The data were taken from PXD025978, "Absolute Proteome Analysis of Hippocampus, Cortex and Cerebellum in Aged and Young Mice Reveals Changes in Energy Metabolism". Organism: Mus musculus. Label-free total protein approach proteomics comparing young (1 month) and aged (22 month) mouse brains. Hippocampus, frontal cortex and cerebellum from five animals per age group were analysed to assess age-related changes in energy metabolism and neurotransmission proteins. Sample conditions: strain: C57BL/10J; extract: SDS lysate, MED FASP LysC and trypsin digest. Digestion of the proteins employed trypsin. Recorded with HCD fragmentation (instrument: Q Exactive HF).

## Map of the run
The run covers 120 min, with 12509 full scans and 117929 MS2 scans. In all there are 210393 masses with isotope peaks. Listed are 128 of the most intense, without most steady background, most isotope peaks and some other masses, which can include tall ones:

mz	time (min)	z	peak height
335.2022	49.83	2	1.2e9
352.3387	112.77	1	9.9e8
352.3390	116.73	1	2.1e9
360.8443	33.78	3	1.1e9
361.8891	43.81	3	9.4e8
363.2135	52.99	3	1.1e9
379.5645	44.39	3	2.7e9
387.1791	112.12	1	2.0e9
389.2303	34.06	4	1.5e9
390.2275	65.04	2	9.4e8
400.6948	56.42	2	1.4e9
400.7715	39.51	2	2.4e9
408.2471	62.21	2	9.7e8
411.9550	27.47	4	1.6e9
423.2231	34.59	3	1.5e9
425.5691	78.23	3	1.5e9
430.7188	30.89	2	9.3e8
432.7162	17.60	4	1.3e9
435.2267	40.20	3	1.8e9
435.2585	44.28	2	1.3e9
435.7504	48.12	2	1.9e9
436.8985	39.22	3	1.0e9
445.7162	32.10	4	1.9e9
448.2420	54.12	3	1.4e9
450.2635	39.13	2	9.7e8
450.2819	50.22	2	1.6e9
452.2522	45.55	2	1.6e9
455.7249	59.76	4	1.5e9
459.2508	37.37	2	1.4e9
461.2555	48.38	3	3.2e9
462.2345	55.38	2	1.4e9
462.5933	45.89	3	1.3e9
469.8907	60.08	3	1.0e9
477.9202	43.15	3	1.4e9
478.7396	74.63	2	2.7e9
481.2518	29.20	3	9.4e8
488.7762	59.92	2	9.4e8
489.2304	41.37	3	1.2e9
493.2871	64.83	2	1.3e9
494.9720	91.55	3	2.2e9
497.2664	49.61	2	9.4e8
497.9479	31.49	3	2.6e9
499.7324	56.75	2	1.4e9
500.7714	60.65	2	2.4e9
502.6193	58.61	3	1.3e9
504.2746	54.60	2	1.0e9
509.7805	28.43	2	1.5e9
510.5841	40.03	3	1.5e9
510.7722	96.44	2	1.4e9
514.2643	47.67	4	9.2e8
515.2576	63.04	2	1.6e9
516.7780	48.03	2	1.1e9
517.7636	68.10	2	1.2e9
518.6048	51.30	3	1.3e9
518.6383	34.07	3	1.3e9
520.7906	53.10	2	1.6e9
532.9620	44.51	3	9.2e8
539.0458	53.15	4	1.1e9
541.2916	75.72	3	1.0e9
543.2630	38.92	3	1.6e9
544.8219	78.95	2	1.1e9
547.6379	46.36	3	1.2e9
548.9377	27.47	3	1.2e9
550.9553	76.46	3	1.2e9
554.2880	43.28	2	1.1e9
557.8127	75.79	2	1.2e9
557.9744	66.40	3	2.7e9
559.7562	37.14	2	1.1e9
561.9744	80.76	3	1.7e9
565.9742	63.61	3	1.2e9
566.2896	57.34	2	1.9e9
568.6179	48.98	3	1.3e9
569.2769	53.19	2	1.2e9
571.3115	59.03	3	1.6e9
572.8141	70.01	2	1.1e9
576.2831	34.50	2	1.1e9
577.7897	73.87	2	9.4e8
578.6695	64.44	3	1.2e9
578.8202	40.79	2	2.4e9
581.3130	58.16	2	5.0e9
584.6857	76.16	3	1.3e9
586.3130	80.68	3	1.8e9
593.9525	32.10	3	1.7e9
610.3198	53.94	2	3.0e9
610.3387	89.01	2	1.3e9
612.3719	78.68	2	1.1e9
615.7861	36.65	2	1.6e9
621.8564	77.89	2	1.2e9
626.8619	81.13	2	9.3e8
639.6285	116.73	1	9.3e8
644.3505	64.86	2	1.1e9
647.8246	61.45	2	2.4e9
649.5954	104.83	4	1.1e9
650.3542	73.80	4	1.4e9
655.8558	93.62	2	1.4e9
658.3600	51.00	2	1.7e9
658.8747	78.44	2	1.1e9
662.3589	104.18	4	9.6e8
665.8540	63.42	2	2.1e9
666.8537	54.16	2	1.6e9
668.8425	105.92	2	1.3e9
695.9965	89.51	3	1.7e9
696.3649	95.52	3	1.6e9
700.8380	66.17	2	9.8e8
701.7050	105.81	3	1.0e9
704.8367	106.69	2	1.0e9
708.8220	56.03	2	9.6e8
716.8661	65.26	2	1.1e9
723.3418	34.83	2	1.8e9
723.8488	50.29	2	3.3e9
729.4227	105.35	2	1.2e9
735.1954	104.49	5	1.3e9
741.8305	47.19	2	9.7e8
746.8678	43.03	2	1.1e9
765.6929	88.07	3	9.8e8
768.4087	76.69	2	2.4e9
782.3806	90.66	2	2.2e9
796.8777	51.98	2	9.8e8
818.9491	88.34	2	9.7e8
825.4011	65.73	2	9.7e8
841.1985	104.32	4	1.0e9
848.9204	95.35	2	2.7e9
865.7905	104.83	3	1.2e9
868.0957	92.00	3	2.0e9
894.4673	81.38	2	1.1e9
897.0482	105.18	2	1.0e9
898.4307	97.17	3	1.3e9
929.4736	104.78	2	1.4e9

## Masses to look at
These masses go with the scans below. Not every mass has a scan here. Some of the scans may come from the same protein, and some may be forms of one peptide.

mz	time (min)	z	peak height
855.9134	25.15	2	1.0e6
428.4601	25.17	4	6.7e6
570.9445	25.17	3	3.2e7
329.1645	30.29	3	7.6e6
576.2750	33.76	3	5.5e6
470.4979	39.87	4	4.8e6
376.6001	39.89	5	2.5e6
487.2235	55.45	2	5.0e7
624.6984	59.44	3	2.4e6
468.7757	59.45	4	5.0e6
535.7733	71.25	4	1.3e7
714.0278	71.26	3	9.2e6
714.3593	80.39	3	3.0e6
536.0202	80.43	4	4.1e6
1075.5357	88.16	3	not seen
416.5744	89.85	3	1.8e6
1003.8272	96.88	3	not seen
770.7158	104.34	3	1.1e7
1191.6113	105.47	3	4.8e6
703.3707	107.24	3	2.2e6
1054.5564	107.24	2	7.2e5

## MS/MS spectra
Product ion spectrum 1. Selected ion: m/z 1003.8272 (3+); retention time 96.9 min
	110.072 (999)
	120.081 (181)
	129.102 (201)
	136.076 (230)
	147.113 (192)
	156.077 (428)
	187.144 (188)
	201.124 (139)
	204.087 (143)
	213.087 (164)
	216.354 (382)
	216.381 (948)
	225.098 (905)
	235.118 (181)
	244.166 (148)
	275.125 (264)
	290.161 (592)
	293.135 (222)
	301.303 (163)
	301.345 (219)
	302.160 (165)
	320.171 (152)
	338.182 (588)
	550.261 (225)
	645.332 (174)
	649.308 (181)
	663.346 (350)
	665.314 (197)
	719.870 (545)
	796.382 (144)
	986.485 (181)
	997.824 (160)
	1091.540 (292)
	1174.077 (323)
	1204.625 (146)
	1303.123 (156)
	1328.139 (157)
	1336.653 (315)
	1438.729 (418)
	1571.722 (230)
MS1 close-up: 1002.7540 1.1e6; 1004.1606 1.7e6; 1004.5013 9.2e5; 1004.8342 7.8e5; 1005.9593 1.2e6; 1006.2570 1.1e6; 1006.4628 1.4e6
Candidate sequences: {"HSLPDLPYDYGALEPHINAQIMQLHH": "highly likely, 90%"}
Assignments:
110.07 → imm(H)
136.08 → imm(Y)
156.08 → y1
201.12 → internal SL
213.09 → internal PD
225.10 → b2
235.12 → internal PH
275.13 → y2-H2O
293.14 → y2
320.17 → b3-H2O
338.18 → b3
550.26 → b5
645.33 → b6-H2O
663.35 → b6
665.31 → y5
719.87 → y12 2+
986.49 → y17 2+
997.82 → prec-H2O 3+
1091.54 → y9
1174.08 → y20 2+
1204.63 → y10
1328.14 → y23-NH3 2+
1336.65 → y23 2+
1438.73 → y12
1571.72 → b14

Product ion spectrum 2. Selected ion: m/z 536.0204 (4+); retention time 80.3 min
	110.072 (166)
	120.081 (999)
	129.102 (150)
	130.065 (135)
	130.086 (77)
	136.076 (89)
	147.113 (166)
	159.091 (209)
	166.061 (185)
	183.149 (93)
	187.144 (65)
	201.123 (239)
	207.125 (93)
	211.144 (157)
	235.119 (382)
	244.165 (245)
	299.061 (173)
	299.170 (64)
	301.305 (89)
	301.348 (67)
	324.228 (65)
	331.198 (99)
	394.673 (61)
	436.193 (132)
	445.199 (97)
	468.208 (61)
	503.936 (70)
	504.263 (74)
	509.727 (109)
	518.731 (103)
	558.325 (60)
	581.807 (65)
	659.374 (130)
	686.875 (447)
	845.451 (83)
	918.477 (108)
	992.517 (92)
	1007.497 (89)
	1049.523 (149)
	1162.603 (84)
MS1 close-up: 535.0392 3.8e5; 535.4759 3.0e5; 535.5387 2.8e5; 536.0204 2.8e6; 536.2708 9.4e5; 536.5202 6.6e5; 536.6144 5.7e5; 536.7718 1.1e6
Candidate sequences: {"FN(deam)GGGHINHTIFWTNLSPK": "highly likely, 85%", "FNGGGHIN(deam)HTIFWTNLSPK": "less likely, 5%"}
The doubt is over which residue is modified.
Assignments for the first candidate:
110.07 → imm(H)
120.08 → imm(F)
129.10 → y1-H2O
130.09 → y1-NH3
147.11 → y1
159.09 → imm(W)
201.12 → internal LS
244.17 → y2
331.20 → y3
468.21 → b9 2+
509.73 → b10-H2O 2+
518.73 → b10 2+
558.33 → y5
659.37 → y6
845.45 → y7
992.52 → y8

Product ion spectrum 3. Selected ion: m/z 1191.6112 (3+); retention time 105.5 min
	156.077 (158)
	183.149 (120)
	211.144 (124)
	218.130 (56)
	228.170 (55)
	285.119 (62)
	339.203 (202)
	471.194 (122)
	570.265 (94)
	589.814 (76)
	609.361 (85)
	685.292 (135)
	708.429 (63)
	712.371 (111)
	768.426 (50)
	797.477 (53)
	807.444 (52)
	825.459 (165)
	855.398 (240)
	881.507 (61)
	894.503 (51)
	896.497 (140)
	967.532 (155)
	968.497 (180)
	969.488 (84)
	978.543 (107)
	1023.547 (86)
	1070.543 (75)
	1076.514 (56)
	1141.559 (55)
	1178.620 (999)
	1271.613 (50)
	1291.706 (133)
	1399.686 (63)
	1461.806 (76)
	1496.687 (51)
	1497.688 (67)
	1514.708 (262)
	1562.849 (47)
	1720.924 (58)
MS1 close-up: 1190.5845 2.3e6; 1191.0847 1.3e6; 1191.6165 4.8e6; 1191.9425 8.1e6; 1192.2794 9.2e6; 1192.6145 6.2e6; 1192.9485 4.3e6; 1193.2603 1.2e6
Candidate sequences: {"EQGRLQIAACSNQDPLQGTTGLIPLLGIDVWEH": "almost certain, 99%"}
Assignments:
156.08 → y1
183.15 → internal PL-CO
211.14 → internal PL
285.12 → y2
339.20 → internal PLQ
471.19 → y3
570.27 → y4
589.81 → y10 2+
609.36 → internal PLLGID
685.29 → y5
712.37 → b6
807.44 → b7-H2O
825.46 → b7
855.40 → y7
896.50 → b8
967.53 → b9
968.50 → y8
1070.54 → b10
1076.51 → b21-NH3 2+
1141.56 → b22 2+
1178.62 → y10
1271.61 → b12
1291.71 → y11
1399.69 → b13
1461.81 → y13
1496.69 → b14-H2O
1497.69 → b14-NH3
1514.71 → b14
1562.85 → y14
1720.92 → y16

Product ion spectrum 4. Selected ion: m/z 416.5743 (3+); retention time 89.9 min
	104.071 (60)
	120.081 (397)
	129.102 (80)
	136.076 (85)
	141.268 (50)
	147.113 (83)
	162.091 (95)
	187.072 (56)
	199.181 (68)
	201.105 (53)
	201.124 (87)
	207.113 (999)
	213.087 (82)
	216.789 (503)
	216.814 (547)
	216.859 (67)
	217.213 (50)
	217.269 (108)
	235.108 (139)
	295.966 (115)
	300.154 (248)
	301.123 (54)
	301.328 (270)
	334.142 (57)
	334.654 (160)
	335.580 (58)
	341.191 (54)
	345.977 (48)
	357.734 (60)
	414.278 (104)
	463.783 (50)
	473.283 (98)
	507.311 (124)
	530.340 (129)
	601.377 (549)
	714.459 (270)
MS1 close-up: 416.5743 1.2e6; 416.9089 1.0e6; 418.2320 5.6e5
Candidate sequences: {"SFADLIANLRK": "almost certain, 99%"}
Assignments:
120.08 → imm(F)
129.10 → y1-H2O
147.11 → y1
187.07 → internal AD
207.11 → a2
235.11 → b2
300.15 → internal ADL
334.14 → internal FAD
357.73 → y6 2+
414.28 → y7 2+
507.31 → y9 2+
530.34 → y4
601.38 → y5
714.46 → y6

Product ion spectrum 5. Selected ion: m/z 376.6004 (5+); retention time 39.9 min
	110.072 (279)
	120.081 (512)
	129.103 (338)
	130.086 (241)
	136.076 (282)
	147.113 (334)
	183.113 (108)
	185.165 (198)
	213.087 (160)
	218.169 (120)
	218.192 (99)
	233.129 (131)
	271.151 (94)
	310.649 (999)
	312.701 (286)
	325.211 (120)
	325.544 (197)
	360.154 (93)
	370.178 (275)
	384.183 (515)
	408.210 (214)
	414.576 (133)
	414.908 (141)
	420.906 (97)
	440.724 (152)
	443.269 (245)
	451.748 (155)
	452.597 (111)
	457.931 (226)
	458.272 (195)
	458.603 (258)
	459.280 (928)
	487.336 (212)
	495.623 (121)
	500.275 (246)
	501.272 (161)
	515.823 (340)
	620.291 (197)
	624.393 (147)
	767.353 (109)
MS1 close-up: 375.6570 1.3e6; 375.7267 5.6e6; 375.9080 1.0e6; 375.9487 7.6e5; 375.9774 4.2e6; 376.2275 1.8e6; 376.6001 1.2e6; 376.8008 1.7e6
Candidate sequences: {"NRHPDFLPYDHARIK": "almost certain, 99%"}
Assignments:
110.07 → imm(H)
120.08 → imm(F)
129.10 → y1-H2O
130.09 → y1-NH3
136.08 → imm(Y)
147.11 → y1
213.09 → internal PD
271.15 → b2
310.65 → b5 2+
312.70 → y5 2+
360.15 → internal PDF
384.18 → b6 2+
408.21 → b3
440.72 → b7 2+
451.75 → y7 2+
487.34 → y4
500.28 → y8 2+
620.29 → b5
624.39 → y5
767.35 → b6

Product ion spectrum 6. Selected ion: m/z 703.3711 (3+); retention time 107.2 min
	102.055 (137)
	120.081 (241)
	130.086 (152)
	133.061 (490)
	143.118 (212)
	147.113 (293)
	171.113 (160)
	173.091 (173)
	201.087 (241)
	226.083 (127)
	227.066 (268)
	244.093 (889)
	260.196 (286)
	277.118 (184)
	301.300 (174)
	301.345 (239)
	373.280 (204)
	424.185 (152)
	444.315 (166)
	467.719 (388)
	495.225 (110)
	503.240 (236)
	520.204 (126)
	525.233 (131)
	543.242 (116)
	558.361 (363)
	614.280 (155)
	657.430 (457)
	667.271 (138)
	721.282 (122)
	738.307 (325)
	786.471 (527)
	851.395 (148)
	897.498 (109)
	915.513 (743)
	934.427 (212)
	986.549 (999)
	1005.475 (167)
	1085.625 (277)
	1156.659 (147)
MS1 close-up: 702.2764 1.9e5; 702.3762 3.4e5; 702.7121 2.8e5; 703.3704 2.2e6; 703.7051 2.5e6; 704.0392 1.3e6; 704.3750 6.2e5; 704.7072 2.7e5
Candidate sequences: {"DQFEFALTAVAEEVNAILK": "almost certain, 99%"}
Assignments:
102.06 → imm(E)
120.08 → imm(F)
130.09 → y1-NH3
143.12 → internal AV-CO
147.11 → y1
171.11 → internal AV
173.09 → internal TA
201.09 → internal AE
226.08 → b2-H2O
227.07 → b2-NH3
244.09 → b2
260.20 → y2
277.12 → internal FE
373.28 → y3
424.19 → internal FEF
444.32 → y4
495.23 → internal FEFA
520.20 → b4
558.36 → y5
657.43 → y6
667.27 → b5
721.28 → b6-NH3
738.31 → b6
786.47 → y7
851.40 → b7
897.50 → y8-H2O
915.51 → y8
934.43 → b8-H2O
986.55 → y9
1005.48 → b9-H2O
1085.63 → y10
1156.66 → y11

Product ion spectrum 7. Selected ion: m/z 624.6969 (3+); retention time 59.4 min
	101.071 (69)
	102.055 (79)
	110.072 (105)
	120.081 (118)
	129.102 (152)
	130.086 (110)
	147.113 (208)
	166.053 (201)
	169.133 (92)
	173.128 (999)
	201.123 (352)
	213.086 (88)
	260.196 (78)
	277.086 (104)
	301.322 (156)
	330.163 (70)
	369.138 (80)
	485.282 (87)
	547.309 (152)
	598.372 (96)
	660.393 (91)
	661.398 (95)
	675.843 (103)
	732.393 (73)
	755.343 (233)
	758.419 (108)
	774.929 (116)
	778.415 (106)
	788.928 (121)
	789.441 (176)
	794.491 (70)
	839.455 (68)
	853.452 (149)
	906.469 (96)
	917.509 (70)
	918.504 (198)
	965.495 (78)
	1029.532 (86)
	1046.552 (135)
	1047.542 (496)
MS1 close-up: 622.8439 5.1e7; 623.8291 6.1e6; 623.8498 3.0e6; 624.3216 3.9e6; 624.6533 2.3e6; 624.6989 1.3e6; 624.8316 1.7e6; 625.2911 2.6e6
Candidate sequences: {"RTNIIPVLEDARHPLK": "highly likely, 90%"}
Assignments:
102.06 → imm(E)
110.07 → imm(H)
129.10 → y1-H2O
130.09 → y1-NH3
147.11 → y1
260.20 → y2
485.28 → b4
598.37 → b5
758.42 → b13 2+
794.49 → b7

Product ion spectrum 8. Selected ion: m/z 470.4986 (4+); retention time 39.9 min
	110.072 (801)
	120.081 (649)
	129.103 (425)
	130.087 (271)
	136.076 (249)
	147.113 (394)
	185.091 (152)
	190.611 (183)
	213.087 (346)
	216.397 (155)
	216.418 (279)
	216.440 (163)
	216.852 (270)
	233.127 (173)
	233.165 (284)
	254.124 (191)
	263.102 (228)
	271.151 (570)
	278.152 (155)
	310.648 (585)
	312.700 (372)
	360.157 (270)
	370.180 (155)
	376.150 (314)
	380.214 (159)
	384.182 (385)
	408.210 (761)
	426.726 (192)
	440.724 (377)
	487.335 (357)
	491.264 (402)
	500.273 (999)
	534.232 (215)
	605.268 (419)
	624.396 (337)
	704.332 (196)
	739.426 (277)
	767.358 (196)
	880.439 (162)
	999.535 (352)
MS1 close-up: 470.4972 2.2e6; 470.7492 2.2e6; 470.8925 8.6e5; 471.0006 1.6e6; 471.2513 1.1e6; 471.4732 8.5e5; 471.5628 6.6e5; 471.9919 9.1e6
Same neutral mass as scan 5, in a different charge state and at about the same time. Shared peaks include scan 5's b6, b6 2+, b7 2+, y1, y4, y5, y5 2+ and y8 2+.
Candidate sequences: {"NRHPDFLPYDHARIK": "almost certain, 99%"}
Assignments:
110.07 → imm(H)
120.08 → imm(F)
129.10 → y1-H2O
130.09 → y1-NH3
136.08 → imm(Y)
147.11 → y1
185.09 → internal PD-CO
213.09 → internal PD
254.12 → b2-NH3
263.10 → internal DF
271.15 → b2
310.65 → b5 2+
312.70 → y5 2+
360.16 → internal PDF
376.15 → internal PYD
380.21 → a3
384.18 → b6 2+
408.21 → b3
440.72 → b7 2+
487.34 → y4
491.26 → y12 3+
500.27 → y8 2+
624.40 → y5
739.43 → y6
767.36 → b6
880.44 → b7
999.54 → y8

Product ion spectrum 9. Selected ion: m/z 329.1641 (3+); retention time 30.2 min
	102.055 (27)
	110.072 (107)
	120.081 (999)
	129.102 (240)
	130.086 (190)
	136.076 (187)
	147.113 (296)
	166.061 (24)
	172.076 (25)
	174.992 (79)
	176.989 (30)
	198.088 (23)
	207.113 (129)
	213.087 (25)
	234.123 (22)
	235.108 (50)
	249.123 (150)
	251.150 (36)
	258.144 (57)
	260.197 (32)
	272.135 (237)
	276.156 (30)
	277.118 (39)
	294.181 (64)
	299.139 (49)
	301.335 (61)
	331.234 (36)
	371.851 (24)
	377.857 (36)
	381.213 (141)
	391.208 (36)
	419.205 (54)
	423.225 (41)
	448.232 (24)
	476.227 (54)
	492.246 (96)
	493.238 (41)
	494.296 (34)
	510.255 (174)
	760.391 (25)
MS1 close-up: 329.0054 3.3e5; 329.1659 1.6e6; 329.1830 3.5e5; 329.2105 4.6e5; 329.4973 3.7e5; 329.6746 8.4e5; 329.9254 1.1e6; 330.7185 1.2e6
Candidate sequences: {"RDFGSFEK": "almost certain, 99%"}
Assignments:
102.06 → imm(E)
120.08 → imm(F)
129.10 → y1-H2O
130.09 → y1-NH3
147.11 → y1
207.11 → internal SF-CO
235.11 → internal SF
249.12 → internal FE-CO
258.14 → y2-H2O
272.14 → b2
276.16 → y2
277.12 → internal FE
391.21 → a3
419.21 → b3
423.23 → y3
448.23 → a4
476.23 → b4
492.25 → y4-H2O
510.26 → y4

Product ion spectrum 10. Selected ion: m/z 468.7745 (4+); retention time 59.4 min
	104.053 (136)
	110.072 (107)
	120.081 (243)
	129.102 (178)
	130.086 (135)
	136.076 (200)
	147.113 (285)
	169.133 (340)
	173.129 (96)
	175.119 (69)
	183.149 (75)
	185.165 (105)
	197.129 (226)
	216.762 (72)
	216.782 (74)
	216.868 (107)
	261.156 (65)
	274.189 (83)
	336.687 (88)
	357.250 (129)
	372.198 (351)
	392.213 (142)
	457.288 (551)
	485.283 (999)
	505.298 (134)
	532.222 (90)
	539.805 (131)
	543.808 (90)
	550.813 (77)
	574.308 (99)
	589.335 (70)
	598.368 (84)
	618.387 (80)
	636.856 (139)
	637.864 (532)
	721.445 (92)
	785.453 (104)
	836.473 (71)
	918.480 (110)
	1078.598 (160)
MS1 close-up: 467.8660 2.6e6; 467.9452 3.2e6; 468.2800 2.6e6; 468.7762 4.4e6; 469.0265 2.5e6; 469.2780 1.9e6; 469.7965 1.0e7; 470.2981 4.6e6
The same neutral mass as scan 7, at another charge and at about the same time. The peaks in common include scan 7's b4, b5 and y1.
Candidate sequences: {"RTNIIPVLEDARHPLK": "almost certain, 99%"}
Assignments:
110.07 → imm(H)
129.10 → y1-H2O
130.09 → y1-NH3
147.11 → y1
169.13 → internal PV-CO
197.13 → internal PV
357.25 → y3
372.20 → b3
457.29 → a4
485.28 → b4
539.81 → y9 2+
589.34 → y10 2+
598.37 → b5
637.86 → y11 2+
721.45 → y6
836.47 → y7
1078.60 → y9

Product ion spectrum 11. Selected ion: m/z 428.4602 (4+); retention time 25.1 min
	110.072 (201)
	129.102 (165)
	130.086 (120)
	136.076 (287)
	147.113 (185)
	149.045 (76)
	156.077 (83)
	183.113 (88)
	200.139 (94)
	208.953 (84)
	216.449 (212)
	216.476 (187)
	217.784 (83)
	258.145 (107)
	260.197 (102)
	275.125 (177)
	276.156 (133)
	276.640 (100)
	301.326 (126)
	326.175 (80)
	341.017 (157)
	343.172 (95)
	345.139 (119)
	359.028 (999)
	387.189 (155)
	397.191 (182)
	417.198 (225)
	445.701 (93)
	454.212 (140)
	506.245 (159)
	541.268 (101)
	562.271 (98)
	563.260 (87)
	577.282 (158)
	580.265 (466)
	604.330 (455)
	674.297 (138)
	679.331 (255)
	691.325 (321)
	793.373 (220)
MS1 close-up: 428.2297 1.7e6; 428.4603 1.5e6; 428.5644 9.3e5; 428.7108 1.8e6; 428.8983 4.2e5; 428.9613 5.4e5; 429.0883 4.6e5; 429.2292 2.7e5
Candidate sequences: {"HHAAYVNNLNATEEK": "almost certain, 99%"}
Assignments:
110.07 → imm(H)
129.10 → y1-H2O
130.09 → y1-NH3
136.08 → imm(Y)
147.11 → y1
258.15 → y2-H2O
275.13 → b2
276.16 → y2
387.19 → y3-H2O
397.19 → b7 2+
417.20 → b4
445.70 → b8-NH3 2+
454.21 → b8 2+
506.25 → y4
577.28 → y5
580.27 → b5
674.30 → y6-NH3
679.33 → b6
691.33 → y6
793.37 → b7

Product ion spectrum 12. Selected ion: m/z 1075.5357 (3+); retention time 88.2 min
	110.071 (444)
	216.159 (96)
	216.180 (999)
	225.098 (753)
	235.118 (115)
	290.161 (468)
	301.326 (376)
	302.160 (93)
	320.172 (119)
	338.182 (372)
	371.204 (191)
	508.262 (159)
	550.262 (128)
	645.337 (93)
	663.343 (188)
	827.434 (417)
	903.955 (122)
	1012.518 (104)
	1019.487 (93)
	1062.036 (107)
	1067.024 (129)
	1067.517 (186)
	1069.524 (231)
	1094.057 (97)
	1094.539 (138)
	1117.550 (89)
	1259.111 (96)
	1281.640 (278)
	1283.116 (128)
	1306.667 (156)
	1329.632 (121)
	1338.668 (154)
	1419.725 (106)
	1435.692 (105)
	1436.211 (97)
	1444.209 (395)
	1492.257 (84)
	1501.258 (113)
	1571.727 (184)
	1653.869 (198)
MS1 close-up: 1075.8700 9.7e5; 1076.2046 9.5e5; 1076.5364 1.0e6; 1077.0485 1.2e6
Compared with scan 1, this peptide measures about 215.13 Da heavier. Shared peaks include scan 1's b2, b3, b5, b6 and b14. Shifted by that mass, divided by the ion's charge: scan 1's y1 to 371.20 (y3 here), y2 to 508.26 (y4 here), y9 to 1306.67 (y11 here), y12 to 1653.87 (y14 here), y12 2+ to 827.43 (y14 2+ here).
Candidate sequences: {"HSLPDLPYDYGALEPHINAQIMQLHHSK": "highly likely, 90%"}
Assignments:
110.07 → imm(H)
225.10 → b2
235.12 → internal PH
320.17 → b3-H2O
338.18 → b3
371.20 → y3
508.26 → y4
550.26 → b5
645.34 → b6-H2O
663.34 → b6
827.43 → y14 2+
1012.52 → y18 2+
1069.52 → prec-H2O 3+
1094.06 → y19 2+
1281.64 → y22 2+
1306.67 → y11
1435.69 → y25-NH3 2+
1444.21 → y25 2+
1492.26 → y26-NH3 2+
1571.73 → b14
1653.87 → y14

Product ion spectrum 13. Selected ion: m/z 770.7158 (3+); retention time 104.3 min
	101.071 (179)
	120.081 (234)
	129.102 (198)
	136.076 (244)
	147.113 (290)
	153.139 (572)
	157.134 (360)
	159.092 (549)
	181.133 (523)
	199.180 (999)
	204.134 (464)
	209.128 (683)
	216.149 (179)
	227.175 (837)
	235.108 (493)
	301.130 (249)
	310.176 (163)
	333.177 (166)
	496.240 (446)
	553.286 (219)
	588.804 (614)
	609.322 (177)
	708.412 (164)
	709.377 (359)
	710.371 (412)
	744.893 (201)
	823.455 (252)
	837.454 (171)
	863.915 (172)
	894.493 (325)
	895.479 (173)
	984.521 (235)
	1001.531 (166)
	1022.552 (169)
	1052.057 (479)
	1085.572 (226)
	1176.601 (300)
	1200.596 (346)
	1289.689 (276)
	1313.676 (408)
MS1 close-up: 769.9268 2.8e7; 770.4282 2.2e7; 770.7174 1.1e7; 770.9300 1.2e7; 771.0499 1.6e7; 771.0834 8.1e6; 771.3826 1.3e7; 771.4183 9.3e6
Candidate sequences: {"AIWNVINWENVTERYTACK": "about even, 60%"}
Assignments:
129.10 → y1-H2O
136.08 → imm(Y)
147.11 → y1
157.13 → a2
159.09 → imm(W)
863.92 → y14 2+

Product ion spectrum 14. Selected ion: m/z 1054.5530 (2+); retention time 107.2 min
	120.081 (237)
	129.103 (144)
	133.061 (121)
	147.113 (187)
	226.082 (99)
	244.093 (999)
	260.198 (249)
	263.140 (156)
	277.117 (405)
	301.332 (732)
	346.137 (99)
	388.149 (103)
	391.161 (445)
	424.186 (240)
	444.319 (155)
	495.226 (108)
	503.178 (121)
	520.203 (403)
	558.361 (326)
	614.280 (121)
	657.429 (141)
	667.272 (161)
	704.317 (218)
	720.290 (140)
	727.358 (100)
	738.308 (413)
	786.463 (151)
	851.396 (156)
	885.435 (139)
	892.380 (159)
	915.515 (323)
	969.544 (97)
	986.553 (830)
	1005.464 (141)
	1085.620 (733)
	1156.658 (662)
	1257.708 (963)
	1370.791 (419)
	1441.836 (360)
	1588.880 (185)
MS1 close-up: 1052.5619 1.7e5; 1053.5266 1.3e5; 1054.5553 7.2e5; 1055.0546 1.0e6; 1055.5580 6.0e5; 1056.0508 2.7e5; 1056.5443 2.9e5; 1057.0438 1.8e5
The same neutral mass as scan 6, at another charge and at about the same time. The peaks in common include scan 6's y2, y4, y5, y6, y8, y9, y10 and y11.
Candidate sequences: {"DQFEFALTAVAEEVNAILK": "almost certain, 99%"}
Assignments:
120.08 → imm(F)
129.10 → y1-H2O
147.11 → y1
226.08 → b2-H2O
244.09 → b2
260.20 → y2
277.12 → internal FE
391.16 → b3
424.19 → internal FEF
444.32 → y4
495.23 → internal FEFA
503.18 → b4-NH3
520.20 → b4
558.36 → y5
657.43 → y6
667.27 → b5
738.31 → b6
851.40 → b7
915.52 → y8
986.55 → y9
1005.46 → b9-H2O
1085.62 → y10
1156.66 → y11
1257.71 → y12
1370.79 → y13
1441.84 → y14
1588.88 → y15

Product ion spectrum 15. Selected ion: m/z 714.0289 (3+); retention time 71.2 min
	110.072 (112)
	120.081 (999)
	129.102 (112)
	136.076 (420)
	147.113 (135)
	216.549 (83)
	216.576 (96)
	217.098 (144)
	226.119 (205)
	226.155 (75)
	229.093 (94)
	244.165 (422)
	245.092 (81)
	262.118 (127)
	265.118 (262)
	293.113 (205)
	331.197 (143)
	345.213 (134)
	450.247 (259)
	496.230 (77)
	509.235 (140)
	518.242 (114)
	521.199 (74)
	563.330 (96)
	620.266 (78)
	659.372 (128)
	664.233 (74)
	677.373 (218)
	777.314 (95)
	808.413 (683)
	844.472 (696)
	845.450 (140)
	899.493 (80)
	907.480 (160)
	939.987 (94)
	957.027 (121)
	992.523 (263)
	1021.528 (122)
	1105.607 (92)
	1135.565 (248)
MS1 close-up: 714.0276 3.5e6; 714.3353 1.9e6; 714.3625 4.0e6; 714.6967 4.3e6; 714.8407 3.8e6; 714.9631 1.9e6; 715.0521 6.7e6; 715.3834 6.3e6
Relative to scan 2, the neutral mass is about 0.99 Da lighter. The peaks in common include that scan's y1, y2, y3, y6, y7 and y8. Shifted by that mass, divided by the ion's charge: scan 2's b10 2+ to 518.24.
Candidate sequences: {"FNGGGHINHTIFWTNLSPK": "highly likely, 90%"}
Assignments:
110.07 → imm(H)
120.08 → imm(F)
129.10 → y1-H2O
147.11 → y1
226.16 → y2-H2O
229.09 → internal NGG
244.17 → y2
245.09 → b2-NH3
262.12 → b2
331.20 → y3
509.24 → b10-H2O 2+
518.24 → b10 2+
659.37 → y6
845.45 → y7
939.99 → y17 2+
992.52 → y8
1105.61 → y9

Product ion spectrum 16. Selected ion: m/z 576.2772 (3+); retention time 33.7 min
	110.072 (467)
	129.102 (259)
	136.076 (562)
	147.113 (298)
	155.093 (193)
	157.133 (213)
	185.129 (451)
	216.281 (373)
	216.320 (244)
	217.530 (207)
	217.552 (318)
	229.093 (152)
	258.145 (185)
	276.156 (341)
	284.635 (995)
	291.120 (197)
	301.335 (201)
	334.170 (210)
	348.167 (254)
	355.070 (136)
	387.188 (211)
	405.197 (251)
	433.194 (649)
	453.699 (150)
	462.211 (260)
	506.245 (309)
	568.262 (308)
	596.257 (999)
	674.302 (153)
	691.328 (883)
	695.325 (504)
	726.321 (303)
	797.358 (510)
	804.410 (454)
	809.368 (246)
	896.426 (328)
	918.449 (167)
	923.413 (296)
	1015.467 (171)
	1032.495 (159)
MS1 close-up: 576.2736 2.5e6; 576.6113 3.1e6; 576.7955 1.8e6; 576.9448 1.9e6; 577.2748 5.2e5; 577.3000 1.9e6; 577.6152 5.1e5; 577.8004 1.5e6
Candidate sequences: {"HH(ox)AAYVNNLNATEEK": "about even, 40%", "H(ox)HAAYVNNLNATEEK": "less likely, 35%"}
The doubt is over which residue is modified.
Assignments for the first candidate:
110.07 → imm(H)
129.10 → y1-H2O
136.08 → imm(Y)
147.11 → y1
229.09 → internal NN
258.15 → y2-H2O
276.16 → y2
291.12 → b2
348.17 → b6 2+
387.19 → y3-H2O
405.20 → y3
433.19 → b4
453.70 → b8-NH3 2+
462.21 → b8 2+
506.25 → y4
568.26 → a5
596.26 → b5
674.30 → y6-NH3
691.33 → y6
695.33 → b6
804.41 → y7
809.37 → b7
918.45 → y8
923.41 → b8
1015.47 → y9-NH3
1032.50 → y9

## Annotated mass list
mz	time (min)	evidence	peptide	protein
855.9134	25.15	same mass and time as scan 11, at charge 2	HHAAYVNNLNATEEK	Sod2
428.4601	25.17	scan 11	HHAAYVNNLNATEEK	Sod2
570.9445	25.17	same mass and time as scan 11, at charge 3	HHAAYVNNLNATEEK	Sod2
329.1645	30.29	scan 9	RDFGSFEK	Sod2
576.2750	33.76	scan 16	HH(ox)AAYVNNLNATEEK (only a guess)	Sod2, if the peptide is right
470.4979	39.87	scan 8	NRHPDFLPYDHARIK	Ptprn
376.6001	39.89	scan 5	NRHPDFLPYDHARIK	Ptprn
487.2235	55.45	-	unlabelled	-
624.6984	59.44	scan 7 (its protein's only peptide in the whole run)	RTNIIPVLEDARHPLK	Fbll1 (rests on one peptide)
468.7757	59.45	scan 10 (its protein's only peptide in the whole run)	RTNIIPVLEDARHPLK	Fbll1 (rests on one peptide)
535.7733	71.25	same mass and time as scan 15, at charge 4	FNGGGHINHTIFWTNLSPK	Sod2
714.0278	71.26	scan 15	FNGGGHINHTIFWTNLSPK	Sod2
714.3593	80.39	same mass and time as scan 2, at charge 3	FN(deam)GGGHINHTIFWTNLSPK (site uncertain)	Sod2
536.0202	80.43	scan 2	FN(deam)GGGHINHTIFWTNLSPK (site uncertain)	Sod2
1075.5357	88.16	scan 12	HSLPDLPYDYGALEPHINAQIMQLHHSK	Sod2
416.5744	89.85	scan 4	SFADLIANLRK	Abcc4
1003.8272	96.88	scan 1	HSLPDLPYDYGALEPHINAQIMQLHH	Sod2
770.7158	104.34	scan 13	AIWNVINWENVTERYTACK (uncertain)	Sod2, if the peptide is right
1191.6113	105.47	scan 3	EQGRLQIAACSNQDPLQGTTGLIPLLGIDVWEH	Sod2
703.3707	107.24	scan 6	DQFEFALTAVAEEVNAILK	Ptprn
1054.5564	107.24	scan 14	DQFEFALTAVAEEVNAILK	Ptprn

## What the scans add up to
- Scans 1, 2, 3, 9, 11, 12 and 15: 6 peptides of Superoxide dismutase [Mn], mitochondrial (Sod2, P09671). These scans cover residues 26-68, 90-108, 123-130 and 155-187 of its 222 residues. Scans 13 and 16 may belong here too.
- Scans 5, 6, 8 and 14: 2 peptides of Receptor-type tyrosine-protein phosphatase-like N (Ptprn, Q60673). These scans cover residues 738-752 and 957-975 of its 979 residues.